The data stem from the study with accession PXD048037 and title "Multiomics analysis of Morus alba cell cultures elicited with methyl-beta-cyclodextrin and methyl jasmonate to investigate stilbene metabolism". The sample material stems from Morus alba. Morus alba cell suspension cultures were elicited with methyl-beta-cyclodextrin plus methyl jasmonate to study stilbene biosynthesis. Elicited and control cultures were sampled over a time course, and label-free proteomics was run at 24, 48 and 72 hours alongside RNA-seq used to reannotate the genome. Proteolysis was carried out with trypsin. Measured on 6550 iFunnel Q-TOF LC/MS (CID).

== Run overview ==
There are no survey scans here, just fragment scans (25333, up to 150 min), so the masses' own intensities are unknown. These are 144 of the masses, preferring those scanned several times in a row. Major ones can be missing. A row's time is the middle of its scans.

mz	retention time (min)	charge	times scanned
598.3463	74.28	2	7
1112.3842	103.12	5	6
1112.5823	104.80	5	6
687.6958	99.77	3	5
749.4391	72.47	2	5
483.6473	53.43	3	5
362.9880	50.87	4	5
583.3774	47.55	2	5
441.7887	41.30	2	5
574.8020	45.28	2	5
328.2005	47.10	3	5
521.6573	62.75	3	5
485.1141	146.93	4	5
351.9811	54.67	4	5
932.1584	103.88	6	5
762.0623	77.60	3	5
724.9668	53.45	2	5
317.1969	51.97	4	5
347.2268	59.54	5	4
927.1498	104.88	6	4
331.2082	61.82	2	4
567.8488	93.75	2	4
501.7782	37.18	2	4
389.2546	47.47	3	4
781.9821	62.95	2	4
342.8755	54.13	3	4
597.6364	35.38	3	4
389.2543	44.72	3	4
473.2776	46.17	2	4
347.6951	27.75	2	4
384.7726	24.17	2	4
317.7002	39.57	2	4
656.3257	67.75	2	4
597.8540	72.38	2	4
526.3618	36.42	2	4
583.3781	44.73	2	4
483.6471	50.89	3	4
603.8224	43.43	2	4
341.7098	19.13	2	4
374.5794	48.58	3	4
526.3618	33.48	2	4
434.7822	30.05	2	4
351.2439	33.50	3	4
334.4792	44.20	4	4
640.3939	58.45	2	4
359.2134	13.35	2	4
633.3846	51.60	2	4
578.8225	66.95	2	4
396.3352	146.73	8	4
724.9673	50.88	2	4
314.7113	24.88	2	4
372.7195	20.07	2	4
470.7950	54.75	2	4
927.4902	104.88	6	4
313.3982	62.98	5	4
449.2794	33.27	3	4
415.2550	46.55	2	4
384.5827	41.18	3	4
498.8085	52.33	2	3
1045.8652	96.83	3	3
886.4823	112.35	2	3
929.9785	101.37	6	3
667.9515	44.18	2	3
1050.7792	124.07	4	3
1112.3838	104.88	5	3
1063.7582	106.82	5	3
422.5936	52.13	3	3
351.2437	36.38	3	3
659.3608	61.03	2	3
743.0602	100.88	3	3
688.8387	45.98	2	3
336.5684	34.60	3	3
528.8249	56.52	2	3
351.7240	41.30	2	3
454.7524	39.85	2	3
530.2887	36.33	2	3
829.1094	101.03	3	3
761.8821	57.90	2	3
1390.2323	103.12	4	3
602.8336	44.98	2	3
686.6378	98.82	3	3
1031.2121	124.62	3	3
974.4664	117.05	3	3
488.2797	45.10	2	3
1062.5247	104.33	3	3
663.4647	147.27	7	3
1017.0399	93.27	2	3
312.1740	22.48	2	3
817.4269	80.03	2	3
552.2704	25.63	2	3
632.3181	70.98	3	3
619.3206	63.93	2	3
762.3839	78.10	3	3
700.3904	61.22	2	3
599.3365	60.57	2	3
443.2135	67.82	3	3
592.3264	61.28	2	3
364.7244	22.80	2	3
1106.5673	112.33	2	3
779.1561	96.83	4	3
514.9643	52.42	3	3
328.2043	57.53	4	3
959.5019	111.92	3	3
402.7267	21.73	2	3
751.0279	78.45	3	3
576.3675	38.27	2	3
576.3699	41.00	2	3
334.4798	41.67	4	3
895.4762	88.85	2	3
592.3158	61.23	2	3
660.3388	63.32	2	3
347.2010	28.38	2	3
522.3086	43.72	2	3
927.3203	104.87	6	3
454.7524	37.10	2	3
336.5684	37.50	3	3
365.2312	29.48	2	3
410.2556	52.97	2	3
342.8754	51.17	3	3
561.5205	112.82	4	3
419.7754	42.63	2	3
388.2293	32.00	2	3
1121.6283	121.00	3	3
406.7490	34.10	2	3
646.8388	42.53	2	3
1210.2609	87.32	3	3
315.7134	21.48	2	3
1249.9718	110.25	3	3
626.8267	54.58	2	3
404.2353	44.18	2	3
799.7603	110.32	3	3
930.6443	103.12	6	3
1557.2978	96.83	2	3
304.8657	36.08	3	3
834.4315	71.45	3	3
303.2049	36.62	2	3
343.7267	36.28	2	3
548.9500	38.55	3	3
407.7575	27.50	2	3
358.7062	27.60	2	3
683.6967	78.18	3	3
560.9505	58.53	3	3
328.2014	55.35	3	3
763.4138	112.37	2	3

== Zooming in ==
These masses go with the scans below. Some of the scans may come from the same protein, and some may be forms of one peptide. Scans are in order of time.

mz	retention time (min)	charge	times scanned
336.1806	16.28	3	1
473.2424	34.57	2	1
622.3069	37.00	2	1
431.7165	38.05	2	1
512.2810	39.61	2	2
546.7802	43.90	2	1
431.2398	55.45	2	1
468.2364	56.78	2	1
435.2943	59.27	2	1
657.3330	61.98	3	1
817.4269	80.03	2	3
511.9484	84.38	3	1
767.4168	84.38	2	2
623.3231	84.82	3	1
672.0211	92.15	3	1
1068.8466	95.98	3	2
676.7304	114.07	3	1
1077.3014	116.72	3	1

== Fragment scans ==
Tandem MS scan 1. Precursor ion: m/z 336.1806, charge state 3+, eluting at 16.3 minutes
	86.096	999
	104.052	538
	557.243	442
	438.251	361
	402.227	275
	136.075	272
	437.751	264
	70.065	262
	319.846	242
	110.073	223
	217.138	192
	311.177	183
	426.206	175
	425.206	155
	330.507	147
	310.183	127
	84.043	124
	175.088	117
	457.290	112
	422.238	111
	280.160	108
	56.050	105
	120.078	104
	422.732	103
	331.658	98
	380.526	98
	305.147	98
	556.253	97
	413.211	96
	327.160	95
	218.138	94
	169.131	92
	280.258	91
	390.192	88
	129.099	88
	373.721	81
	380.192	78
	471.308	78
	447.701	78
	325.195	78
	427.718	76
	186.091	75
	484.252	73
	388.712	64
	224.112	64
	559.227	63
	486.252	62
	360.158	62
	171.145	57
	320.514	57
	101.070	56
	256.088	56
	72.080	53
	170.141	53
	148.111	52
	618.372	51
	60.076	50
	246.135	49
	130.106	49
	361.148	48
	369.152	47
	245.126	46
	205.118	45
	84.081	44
ID: MAGQFAKPR at M+1
How sure: 55%
Assigned peaks: Imm-M = 104.052, y8++ isotope = 438.251, y7++ = 402.227, y8++ = 437.751, Imm-P = 70.065, a2 = 175.088, y6++ = 373.721, y4 = 471.308, Imm-Q = 101.070, y5 = 618.372, Imm-K-NH3 = 84.081

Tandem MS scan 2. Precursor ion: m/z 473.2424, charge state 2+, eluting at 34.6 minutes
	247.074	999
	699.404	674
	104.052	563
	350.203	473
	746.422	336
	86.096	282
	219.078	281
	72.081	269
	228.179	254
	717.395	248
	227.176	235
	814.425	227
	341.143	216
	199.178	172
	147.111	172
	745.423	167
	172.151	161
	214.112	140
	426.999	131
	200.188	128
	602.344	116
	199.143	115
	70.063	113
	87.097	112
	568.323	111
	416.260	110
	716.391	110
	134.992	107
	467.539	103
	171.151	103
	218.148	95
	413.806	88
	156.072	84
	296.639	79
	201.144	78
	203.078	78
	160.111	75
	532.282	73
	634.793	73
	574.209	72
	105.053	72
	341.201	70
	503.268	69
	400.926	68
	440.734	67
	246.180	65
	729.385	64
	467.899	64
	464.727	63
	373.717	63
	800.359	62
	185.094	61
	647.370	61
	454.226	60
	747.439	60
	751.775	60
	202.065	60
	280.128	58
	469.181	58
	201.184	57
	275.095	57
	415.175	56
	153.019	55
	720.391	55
ID: MDPNELVK
How sure: 98%
Assigned peaks: b2 = 247.074, y6 = 699.404, Imm-M = 104.052, y6++ = 350.203, Imm-L/I = 86.096, a2 = 219.078, Imm-V = 72.081, y7 = 814.425, PNE internal = 341.143, y1 = 147.111, y5 = 602.344, Imm-P = 70.063, y6-H2O++ = 341.201, y2 = 246.180, parent-NH3++ = 464.727, PNEL internal = 454.226

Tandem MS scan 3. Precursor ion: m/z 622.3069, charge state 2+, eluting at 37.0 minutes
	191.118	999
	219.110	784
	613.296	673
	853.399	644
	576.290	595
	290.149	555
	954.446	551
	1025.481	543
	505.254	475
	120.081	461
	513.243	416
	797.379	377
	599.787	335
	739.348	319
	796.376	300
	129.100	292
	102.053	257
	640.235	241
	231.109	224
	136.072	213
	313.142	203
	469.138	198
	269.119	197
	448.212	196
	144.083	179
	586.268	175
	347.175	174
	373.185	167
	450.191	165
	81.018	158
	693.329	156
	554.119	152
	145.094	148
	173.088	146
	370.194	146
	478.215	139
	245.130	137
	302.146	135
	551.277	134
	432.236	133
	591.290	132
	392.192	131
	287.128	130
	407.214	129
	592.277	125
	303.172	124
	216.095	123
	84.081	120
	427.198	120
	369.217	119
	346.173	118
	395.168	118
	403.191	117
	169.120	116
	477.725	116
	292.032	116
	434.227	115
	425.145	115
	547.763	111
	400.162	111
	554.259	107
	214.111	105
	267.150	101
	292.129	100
ID: AFATGGYAAMQR
How sure: 90%
Assigned peaks: a2 = 191.118, b2 = 219.110, parent-H2O++ = 613.296, y8 = 853.399, y5 = 576.290, b3 = 290.149, y9 = 954.446, y10 = 1025.481, y4 = 505.254, Imm-F = 120.081, y10++ = 513.243, b8 = 739.348, y7 = 796.376, b5 = 448.212, b4-H2O = 373.185, y2 = 303.172, y8++ = 427.198, y9++ = 477.725, GYA internal = 292.129

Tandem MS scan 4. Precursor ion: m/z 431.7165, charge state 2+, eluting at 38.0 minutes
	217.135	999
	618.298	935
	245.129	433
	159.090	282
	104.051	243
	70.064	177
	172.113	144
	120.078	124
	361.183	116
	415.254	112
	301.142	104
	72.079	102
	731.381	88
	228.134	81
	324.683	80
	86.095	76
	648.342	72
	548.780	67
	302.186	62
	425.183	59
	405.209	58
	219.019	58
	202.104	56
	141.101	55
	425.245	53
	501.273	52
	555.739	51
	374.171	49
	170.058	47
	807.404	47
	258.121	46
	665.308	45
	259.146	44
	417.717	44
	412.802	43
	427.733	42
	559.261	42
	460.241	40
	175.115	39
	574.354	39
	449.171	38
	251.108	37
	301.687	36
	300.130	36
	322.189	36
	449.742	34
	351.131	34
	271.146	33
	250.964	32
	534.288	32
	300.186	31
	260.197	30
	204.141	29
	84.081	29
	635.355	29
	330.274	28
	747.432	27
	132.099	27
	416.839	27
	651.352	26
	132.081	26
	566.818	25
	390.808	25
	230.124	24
ID: MLWAGER
How sure: 75%
Assigned peaks: a2 = 217.135, y5 = 618.298, b2 = 245.129, Imm-W = 159.090, Imm-M = 104.051, y3 = 361.183, y5-NH3++ = 301.142, y6 = 731.381, Imm-L/I = 86.095, WA internal = 258.121, b5 = 559.261

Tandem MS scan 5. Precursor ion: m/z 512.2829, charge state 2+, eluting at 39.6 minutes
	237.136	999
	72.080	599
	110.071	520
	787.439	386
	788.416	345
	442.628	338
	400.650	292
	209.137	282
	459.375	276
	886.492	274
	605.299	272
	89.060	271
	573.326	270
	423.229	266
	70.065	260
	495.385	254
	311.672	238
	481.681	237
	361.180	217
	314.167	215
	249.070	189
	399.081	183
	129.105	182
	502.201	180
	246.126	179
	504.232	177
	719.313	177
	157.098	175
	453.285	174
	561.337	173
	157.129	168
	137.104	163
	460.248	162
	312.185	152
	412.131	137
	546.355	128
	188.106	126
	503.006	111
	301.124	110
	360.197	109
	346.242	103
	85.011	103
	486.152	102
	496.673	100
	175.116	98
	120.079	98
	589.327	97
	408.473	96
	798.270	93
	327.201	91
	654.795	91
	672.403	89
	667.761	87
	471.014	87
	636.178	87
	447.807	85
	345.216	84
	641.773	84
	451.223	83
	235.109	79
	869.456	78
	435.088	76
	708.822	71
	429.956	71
ID: HVDVLDAVR
How sure: 99%
Assigned peaks: b2 = 237.136, Imm-V = 72.080, Imm-H = 110.071, y7 = 787.439, a2 = 209.137, y8 = 886.492, y5 = 573.326, a4 = 423.229, VDV internal = 314.167, y4 = 460.248, y1 = 175.116, y6 = 672.403, y3 = 345.216, b4 = 451.223, y8-NH3 = 869.456

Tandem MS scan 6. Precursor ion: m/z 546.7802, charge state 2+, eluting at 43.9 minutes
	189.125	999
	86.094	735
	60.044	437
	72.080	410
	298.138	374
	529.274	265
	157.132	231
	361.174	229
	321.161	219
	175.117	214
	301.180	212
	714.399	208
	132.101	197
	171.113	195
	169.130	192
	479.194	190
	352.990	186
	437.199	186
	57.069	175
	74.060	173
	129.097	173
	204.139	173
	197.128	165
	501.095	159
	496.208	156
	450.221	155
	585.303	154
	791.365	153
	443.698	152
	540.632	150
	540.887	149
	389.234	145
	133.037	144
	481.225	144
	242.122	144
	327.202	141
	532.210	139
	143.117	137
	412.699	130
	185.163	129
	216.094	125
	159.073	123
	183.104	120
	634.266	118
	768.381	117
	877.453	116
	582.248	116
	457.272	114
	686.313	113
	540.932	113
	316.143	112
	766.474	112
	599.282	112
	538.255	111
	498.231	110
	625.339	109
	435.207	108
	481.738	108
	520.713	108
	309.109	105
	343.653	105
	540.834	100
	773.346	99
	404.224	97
ID: SQQSTTASLGL
How sure: 99%
Assigned peaks: y2 = 189.125, Imm-L/I = 86.094, a1 = 60.044, y1 = 132.101, Imm-T = 74.060, b8 = 791.365, y4 = 389.234, b2 = 216.094, y9 = 877.453, b7-H2O = 686.313, parent-NH3++ = 538.255, b8-H2O = 773.346

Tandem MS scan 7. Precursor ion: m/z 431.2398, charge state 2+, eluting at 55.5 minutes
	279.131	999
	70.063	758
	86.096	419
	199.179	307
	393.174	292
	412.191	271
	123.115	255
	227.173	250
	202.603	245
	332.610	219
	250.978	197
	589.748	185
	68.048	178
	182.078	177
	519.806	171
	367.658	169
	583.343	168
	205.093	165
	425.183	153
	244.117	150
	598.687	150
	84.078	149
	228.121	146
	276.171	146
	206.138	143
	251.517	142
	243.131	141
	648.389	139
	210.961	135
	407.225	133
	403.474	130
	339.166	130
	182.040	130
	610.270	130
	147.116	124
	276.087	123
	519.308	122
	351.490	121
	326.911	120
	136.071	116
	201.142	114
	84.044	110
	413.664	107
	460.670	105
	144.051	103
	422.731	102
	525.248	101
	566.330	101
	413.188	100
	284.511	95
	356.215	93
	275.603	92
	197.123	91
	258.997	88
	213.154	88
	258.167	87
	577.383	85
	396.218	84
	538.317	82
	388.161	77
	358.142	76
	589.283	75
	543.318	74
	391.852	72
ID: IIEINPY
How sure: 90%
Assigned peaks: y2 = 279.131, Imm-P = 70.063, Imm-L/I = 86.096, a2 = 199.179, y3 = 393.174, b2 = 227.173, y1 = 182.078, b5 = 583.343, Imm-E-H2O = 84.044, parent-NH3++ = 422.731, b3 = 356.215

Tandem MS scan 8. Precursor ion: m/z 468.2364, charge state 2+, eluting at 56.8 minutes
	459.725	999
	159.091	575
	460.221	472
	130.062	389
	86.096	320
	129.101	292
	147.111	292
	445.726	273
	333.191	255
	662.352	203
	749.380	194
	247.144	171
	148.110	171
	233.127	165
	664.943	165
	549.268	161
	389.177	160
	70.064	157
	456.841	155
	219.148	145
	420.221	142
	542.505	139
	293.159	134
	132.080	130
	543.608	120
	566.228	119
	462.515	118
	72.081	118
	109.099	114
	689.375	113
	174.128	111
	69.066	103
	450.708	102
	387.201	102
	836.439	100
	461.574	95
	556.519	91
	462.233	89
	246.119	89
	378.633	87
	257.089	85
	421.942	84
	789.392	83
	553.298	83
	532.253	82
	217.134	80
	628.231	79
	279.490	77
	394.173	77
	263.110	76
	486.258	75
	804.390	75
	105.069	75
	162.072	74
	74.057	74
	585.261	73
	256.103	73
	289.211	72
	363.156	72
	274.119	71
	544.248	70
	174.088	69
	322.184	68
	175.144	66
ID: WSLESWK
How sure: 99%
Assigned peaks: parent-NH3++ = 459.725, Imm-W = 159.091, Imm-L/I = 86.096, y1-H2O = 129.101, y1 = 147.111, y2 = 333.191, y5 = 662.352, y6 = 749.380, y4 = 549.268, y3 = 420.221, b3 = 387.201, a2 = 246.119, b5-H2O = 585.261, b2 = 274.119

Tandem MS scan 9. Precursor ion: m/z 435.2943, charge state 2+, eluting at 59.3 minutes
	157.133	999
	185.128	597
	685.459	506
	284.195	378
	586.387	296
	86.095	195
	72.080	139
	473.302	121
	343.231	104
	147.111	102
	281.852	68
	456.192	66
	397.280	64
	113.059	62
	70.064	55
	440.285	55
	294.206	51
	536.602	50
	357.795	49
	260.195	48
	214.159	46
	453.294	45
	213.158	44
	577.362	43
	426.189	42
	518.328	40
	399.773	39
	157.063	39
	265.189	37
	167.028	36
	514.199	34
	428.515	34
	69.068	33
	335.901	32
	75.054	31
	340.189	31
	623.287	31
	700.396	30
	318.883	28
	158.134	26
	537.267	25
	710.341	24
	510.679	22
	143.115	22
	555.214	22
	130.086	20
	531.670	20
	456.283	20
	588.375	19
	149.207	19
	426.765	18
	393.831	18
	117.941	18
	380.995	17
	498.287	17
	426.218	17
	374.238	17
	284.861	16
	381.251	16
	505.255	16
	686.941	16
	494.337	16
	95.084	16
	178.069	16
ID: ALVLVNLK
How sure: 99%
Assigned peaks: a2 = 157.133, b2 = 185.128, y6 = 685.459, b3 = 284.195, y5 = 586.387, Imm-L/I = 86.095, Imm-V = 72.080, y4 = 473.302, y6++ = 343.231, y1 = 147.111, b4 = 397.280, LVNL internal = 440.285, y2 = 260.195, LV internal = 213.158, y7++ = 399.773, a2 isotope = 158.134, y1-NH3 = 130.086, y4-NH3 = 456.283, y3 = 374.238

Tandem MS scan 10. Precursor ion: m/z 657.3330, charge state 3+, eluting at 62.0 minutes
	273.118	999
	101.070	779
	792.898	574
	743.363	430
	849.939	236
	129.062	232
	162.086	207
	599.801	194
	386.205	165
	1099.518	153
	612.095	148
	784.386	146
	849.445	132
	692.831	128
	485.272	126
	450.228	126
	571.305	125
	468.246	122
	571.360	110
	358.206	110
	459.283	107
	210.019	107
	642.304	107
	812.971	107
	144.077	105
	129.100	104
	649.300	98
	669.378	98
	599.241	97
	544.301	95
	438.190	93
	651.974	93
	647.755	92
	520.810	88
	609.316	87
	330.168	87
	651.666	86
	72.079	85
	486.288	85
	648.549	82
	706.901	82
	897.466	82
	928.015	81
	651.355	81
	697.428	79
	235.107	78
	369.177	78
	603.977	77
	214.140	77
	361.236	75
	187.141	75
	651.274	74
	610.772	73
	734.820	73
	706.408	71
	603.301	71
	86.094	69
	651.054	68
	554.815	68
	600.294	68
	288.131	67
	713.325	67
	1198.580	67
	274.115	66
ID: SGQIVTWVSDPMHGNTIK
How sure: 90%
Assigned peaks: b3 = 273.118, Imm-Q = 101.070, y14++ = 792.898, y13++ = 743.363, y11++ = 599.801, b4 = 386.205, y10 = 1099.518, y14-NH3++ = 784.386, y15++ = 849.445, y12++ = 692.831, b5 = 485.272, b5-NH3 = 468.246, a4 = 358.206, y6 = 669.378, y16+++ = 609.316, parent-NH3+++ = 651.666, Imm-V = 72.079, y8 = 897.466, y6-H2O = 651.355, b4-NH3 = 369.177, Imm-L/I = 86.094, y11 = 1198.580

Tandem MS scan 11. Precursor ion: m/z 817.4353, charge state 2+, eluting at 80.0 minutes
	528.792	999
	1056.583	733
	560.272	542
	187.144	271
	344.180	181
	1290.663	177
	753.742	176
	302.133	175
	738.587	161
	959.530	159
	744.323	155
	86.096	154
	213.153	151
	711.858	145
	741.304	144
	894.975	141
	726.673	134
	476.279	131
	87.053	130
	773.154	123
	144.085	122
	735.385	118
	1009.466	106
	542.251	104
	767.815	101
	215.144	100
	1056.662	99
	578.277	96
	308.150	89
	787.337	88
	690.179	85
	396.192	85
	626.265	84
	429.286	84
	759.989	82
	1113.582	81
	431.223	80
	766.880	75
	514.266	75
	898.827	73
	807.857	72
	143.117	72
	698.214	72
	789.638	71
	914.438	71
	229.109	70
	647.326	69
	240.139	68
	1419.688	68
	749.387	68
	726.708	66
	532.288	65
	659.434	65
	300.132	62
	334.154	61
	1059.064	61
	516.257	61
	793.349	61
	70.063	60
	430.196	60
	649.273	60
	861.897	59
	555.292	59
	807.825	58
ID: TIESFPPIVFAGEAR
How sure: 90%
Assigned peaks: y10++ = 528.792, y10 = 1056.583, b5-H2O = 560.272, a2 = 187.144, b3 = 344.180, y12 = 1290.663, y9 = 959.530, Imm-L/I = 86.096, b5 = 578.277, b10-H2O = 1113.582, y7 = 749.387, Imm-P = 70.063

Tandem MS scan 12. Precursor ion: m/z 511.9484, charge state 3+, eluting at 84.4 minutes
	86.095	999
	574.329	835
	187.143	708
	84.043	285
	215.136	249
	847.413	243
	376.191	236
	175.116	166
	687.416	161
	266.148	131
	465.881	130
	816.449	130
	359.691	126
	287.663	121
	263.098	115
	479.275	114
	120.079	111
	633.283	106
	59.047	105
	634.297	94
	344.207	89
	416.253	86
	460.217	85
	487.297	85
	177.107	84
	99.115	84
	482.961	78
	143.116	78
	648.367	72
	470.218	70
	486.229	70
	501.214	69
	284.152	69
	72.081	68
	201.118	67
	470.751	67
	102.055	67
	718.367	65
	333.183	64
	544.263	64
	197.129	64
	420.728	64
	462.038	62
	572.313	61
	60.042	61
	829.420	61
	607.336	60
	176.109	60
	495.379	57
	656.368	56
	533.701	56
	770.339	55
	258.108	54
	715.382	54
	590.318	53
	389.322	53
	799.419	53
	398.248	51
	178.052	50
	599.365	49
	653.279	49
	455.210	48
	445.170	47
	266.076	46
ID: TLFDLQEISAQIR
How sure: 99%
Assigned peaks: Imm-L/I = 86.095, y5 = 574.329, a2 = 187.143, Imm-E-H2O = 84.043, b2 = 215.136, b7 = 847.413, y1 = 175.116, y6 = 687.416, y7 = 816.449, y5++ = 287.663, FD internal = 263.098, Imm-F = 120.079, y6++ = 344.207, y3 = 416.253, y4 = 487.297, Imm-E = 102.055, b6 = 718.367, b2-H2O = 197.129, b5-H2O = 572.313, b7-H2O = 829.420, QE internal = 258.108, b5 = 590.318, y7-NH3 = 799.419, y3-H2O = 398.248

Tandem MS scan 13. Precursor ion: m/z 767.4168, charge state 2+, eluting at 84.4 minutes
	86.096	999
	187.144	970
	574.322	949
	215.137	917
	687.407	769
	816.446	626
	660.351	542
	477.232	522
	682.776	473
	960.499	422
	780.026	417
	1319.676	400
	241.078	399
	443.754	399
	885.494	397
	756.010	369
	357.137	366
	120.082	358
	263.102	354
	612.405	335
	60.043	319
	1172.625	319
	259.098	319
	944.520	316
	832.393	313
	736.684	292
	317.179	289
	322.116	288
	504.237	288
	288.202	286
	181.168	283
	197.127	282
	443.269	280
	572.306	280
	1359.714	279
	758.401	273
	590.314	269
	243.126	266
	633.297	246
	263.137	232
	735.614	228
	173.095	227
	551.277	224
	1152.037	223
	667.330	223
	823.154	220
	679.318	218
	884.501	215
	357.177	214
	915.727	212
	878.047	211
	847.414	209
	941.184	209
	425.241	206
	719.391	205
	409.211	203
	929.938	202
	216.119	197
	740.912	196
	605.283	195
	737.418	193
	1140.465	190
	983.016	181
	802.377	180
The same neutral mass as scan 12, at another charge and at about the same time. Recurring here: scan 12's b2, b5, b7, y5, y6 and y7.
ID: TLFDLQEISAQIR
How sure: 99%
Assigned peaks: Imm-L/I = 86.096, a2 = 187.144, y5 = 574.322, b2 = 215.137, y6 = 687.407, y7 = 816.446, y11++ = 660.351, b4 = 477.232, b8 = 960.499, y11 = 1319.676, Imm-F = 120.082, FD internal = 263.102, Imm-S = 60.043, y10 = 1172.625, y8 = 944.520, y2 = 288.202, b2-H2O = 197.127, b5-H2O = 572.306, b12 = 1359.714, parent-H2O++ = 758.401, b5 = 590.314, DLQ internal = 357.177, b7 = 847.414

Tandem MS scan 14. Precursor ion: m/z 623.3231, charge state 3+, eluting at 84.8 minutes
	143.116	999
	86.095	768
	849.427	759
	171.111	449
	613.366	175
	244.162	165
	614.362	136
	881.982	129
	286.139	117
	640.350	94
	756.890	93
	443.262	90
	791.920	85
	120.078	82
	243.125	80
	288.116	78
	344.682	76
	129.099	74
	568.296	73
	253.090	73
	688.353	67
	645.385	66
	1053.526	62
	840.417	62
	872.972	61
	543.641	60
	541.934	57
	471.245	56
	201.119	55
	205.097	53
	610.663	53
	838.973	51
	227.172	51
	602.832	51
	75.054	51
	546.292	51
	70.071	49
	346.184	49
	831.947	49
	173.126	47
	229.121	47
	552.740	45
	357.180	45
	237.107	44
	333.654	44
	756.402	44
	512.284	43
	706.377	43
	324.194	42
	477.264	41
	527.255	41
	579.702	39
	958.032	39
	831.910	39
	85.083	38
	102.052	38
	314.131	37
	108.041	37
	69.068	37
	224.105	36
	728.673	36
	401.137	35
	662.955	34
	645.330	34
ID: GIDATMILHDLPLSEDK
How sure: 90%
Assigned peaks: a2 = 143.116, Imm-L/I = 86.095, y15++ = 849.427, b2 = 171.111, b3 = 286.139, y11++ = 640.350, y14++ = 791.920, y6++ = 344.682, y6 = 688.353, y9 = 1053.526, y15-H2O++ = 840.417, ID internal = 229.121, b4 = 357.180, y13++ = 756.402, y9++ = 527.255

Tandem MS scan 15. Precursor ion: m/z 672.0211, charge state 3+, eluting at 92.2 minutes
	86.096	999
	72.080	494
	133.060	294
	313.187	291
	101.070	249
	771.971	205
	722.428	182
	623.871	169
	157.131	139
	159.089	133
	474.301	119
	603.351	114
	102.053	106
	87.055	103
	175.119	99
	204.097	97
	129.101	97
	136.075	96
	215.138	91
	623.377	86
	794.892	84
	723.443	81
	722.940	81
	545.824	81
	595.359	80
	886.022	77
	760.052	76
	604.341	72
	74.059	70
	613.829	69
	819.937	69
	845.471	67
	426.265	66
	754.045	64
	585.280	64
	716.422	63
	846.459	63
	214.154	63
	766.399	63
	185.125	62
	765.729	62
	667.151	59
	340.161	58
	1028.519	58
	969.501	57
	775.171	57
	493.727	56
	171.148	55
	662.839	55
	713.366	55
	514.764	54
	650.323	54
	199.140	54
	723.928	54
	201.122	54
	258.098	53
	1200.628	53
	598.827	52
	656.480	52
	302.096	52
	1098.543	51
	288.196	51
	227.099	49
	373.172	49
ID: ALQLPEYPDAAELESVLR
How sure: 99%
Assigned peaks: Imm-L/I = 86.096, Imm-V = 72.080, b3 = 313.187, Imm-Q = 101.070, a2 = 157.131, y4 = 474.301, y5 = 603.351, Imm-E = 102.053, y1 = 175.119, Imm-Y = 136.075, y14++ = 794.892, y7 = 845.471, b4 = 426.265, y6 = 716.422, b2 = 185.125, b10 = 1098.543

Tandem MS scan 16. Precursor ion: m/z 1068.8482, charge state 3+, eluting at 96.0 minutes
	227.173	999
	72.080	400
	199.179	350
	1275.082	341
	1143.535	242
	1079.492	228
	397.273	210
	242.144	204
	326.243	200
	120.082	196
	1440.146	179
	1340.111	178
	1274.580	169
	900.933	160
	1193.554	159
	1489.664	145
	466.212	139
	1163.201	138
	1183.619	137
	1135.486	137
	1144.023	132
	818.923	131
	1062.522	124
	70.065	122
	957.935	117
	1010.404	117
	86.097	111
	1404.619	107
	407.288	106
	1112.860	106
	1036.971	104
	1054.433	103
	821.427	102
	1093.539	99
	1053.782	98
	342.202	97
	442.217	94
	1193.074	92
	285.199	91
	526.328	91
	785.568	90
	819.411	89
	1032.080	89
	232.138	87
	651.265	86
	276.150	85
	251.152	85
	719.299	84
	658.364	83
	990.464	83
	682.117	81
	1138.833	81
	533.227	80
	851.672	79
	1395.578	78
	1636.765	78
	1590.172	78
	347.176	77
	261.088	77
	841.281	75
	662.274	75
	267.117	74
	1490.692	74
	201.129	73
ID: LLVAEMYVQGWDYPLHLGVTEAGEGEDGR
How sure: 99%
Assigned peaks: b2 = 227.173, Imm-V = 72.080, a2 = 199.179, y23++ isotope = 1275.082, y21++ = 1143.535, y20++ = 1079.492, b4 = 397.273, b3 = 326.243, y26++ = 1440.146, y24++ = 1340.111, y23++ = 1274.580, y27++ = 1489.664, Imm-P = 70.065, y18++ = 957.935, Imm-L/I = 86.097, y25++ = 1404.619, y22++ = 1193.074, b5 = 526.328, y2 = 232.138, y7 = 719.299, y5 = 533.227, y16 = 1636.765, EM internal = 261.088, y6 = 662.274, y5++ = 267.117

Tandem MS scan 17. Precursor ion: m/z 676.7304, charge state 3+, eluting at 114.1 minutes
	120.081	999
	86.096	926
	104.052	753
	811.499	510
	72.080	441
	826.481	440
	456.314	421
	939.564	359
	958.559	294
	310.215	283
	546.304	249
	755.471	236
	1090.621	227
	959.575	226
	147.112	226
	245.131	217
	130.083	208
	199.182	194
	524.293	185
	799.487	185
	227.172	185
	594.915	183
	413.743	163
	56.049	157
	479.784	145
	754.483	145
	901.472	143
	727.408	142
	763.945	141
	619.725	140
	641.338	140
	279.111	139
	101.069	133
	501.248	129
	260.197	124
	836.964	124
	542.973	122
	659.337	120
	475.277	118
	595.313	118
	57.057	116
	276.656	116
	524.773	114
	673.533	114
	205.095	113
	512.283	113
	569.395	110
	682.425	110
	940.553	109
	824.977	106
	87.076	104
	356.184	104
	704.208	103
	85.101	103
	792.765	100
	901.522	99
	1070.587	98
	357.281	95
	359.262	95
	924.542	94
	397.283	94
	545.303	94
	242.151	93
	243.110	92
ID: ILLQMGAVLMFGGQLPVIK
How sure: 99%
Assigned peaks: Imm-F = 120.081, Imm-L/I = 86.096, Imm-M = 104.052, y8 = 811.499, Imm-V = 72.080, b8 = 826.481, y4 = 456.314, b9 = 939.564, y9 = 958.559, y1 = 147.112, LM internal = 245.131, y1-NH3 = 130.083, a2 = 199.182, b2 = 227.172, y9++ = 479.784, y7 = 754.483, b7 = 727.408, Imm-Q = 101.069, y2 = 260.197, FG internal = 205.095, y5 = 569.395, b10 = 1070.587, y3 = 359.262, y10++ = 545.303

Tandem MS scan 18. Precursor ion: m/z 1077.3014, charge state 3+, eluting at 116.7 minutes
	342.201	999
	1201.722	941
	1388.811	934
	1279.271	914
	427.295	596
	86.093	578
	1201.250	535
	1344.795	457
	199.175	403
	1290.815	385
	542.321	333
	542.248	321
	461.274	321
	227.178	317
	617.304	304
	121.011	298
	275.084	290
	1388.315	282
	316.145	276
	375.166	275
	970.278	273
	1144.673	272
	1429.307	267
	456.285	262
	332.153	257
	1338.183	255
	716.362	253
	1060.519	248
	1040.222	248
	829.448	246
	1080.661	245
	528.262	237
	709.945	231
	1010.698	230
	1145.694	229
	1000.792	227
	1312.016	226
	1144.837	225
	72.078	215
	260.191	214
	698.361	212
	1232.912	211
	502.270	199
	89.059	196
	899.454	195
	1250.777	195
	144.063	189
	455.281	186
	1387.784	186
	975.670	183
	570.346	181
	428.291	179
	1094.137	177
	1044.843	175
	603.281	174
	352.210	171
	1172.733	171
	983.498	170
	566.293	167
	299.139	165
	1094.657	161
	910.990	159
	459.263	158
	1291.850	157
ID: LIDISMGVITPLSEQLTKPLPNALVLVNLK
How sure: 90%
Assigned peaks: b3 = 342.201, y24++ = 1279.271, a4 = 427.295, y25++ = 1344.795, y12 = 1290.815, b5 = 542.321, b2 = 227.178, y26++ = 1388.315, y21++ = 1144.673, y4-NH3 = 456.285, b8 = 829.448, y10 = 1080.661, y13++ = 709.945, Imm-V = 72.078, y23++ = 1250.777, b4 = 455.281

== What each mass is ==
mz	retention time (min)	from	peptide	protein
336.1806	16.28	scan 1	MAGQFAKPR at M+1 (uncertain)	Phospho-2-dehydro-3-deoxyheptonate aldolase (W9RWI1), if the peptide is right
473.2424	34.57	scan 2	MDPNELVK	Phospho-2-dehydro-3-deoxyheptonate aldolase (W9RWI1)
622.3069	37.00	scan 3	AFATGGYAAMQR	Phospho-2-dehydro-3-deoxyheptonate aldolase (W9RWI1)
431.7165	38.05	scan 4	MLWAGER (uncertain)	Phospho-2-dehydro-3-deoxyheptonate aldolase (W9RWI1), if the peptide is right
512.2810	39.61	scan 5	HVDVLDAVR	Uncharacterized RNA-binding protein (W9S9W6)
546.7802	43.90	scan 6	SQQSTTASLGL	Phospho-2-dehydro-3-deoxyheptonate aldolase (W9RWI1)
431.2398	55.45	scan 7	IIEINPY	Proteasome subunit beta (W9S0E7)
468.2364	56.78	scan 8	WSLESWK	Phospho-2-dehydro-3-deoxyheptonate aldolase (W9RWI1)
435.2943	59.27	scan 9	ALVLVNLK	HDS
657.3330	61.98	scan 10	SGQIVTWVSDPMHGNTIK	Phospho-2-dehydro-3-deoxyheptonate aldolase (W9RWI1)
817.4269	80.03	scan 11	TIESFPPIVFAGEAR	Phospho-2-dehydro-3-deoxyheptonate aldolase (W9RWI1)
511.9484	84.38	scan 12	TLFDLQEISAQIR	HDS
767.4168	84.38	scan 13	TLFDLQEISAQIR	HDS
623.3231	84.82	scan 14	GIDATMILHDLPLSEDK	HDS
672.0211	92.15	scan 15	ALQLPEYPDAAELESVLR	Phospho-2-dehydro-3-deoxyheptonate aldolase (W9RWI1)
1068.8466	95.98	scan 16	LLVAEMYVQGWDYPLHLGVTEAGEGEDGR	HDS
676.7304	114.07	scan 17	ILLQMGAVLMFGGQLPVIK	Phospho-2-dehydro-3-deoxyheptonate aldolase (W9RWI1)
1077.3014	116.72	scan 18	LIDISMGVITPLSEQLTKPLPNALVLVNLK	HDS

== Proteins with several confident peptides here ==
- Scans 2, 3, 6, 8, 10, 11, 15 and 17: 8 peptides of Phospho-2-dehydro-3-deoxyheptonate aldolase (L484_012737, W9RWI1, Morus notabilis). These scans cover residues 94-100, 104-136, 176-194, 259-270, 384-391, 430-447 and 540-550 of its 550 residues. Scans 1 and 4 may belong here too.
- Scans 9, 12, 13, 14, 16 and 18: 5 peptides of 4-hydroxy-3-methylbut-2-en-1-yl diphosphate synthase (ferredoxin), chloroplastic (HDS, A0A1D8KVW1, Morus alba). These scans cover residues 294-322, 472-501, 535-551 and 650-662 of its 740 residues.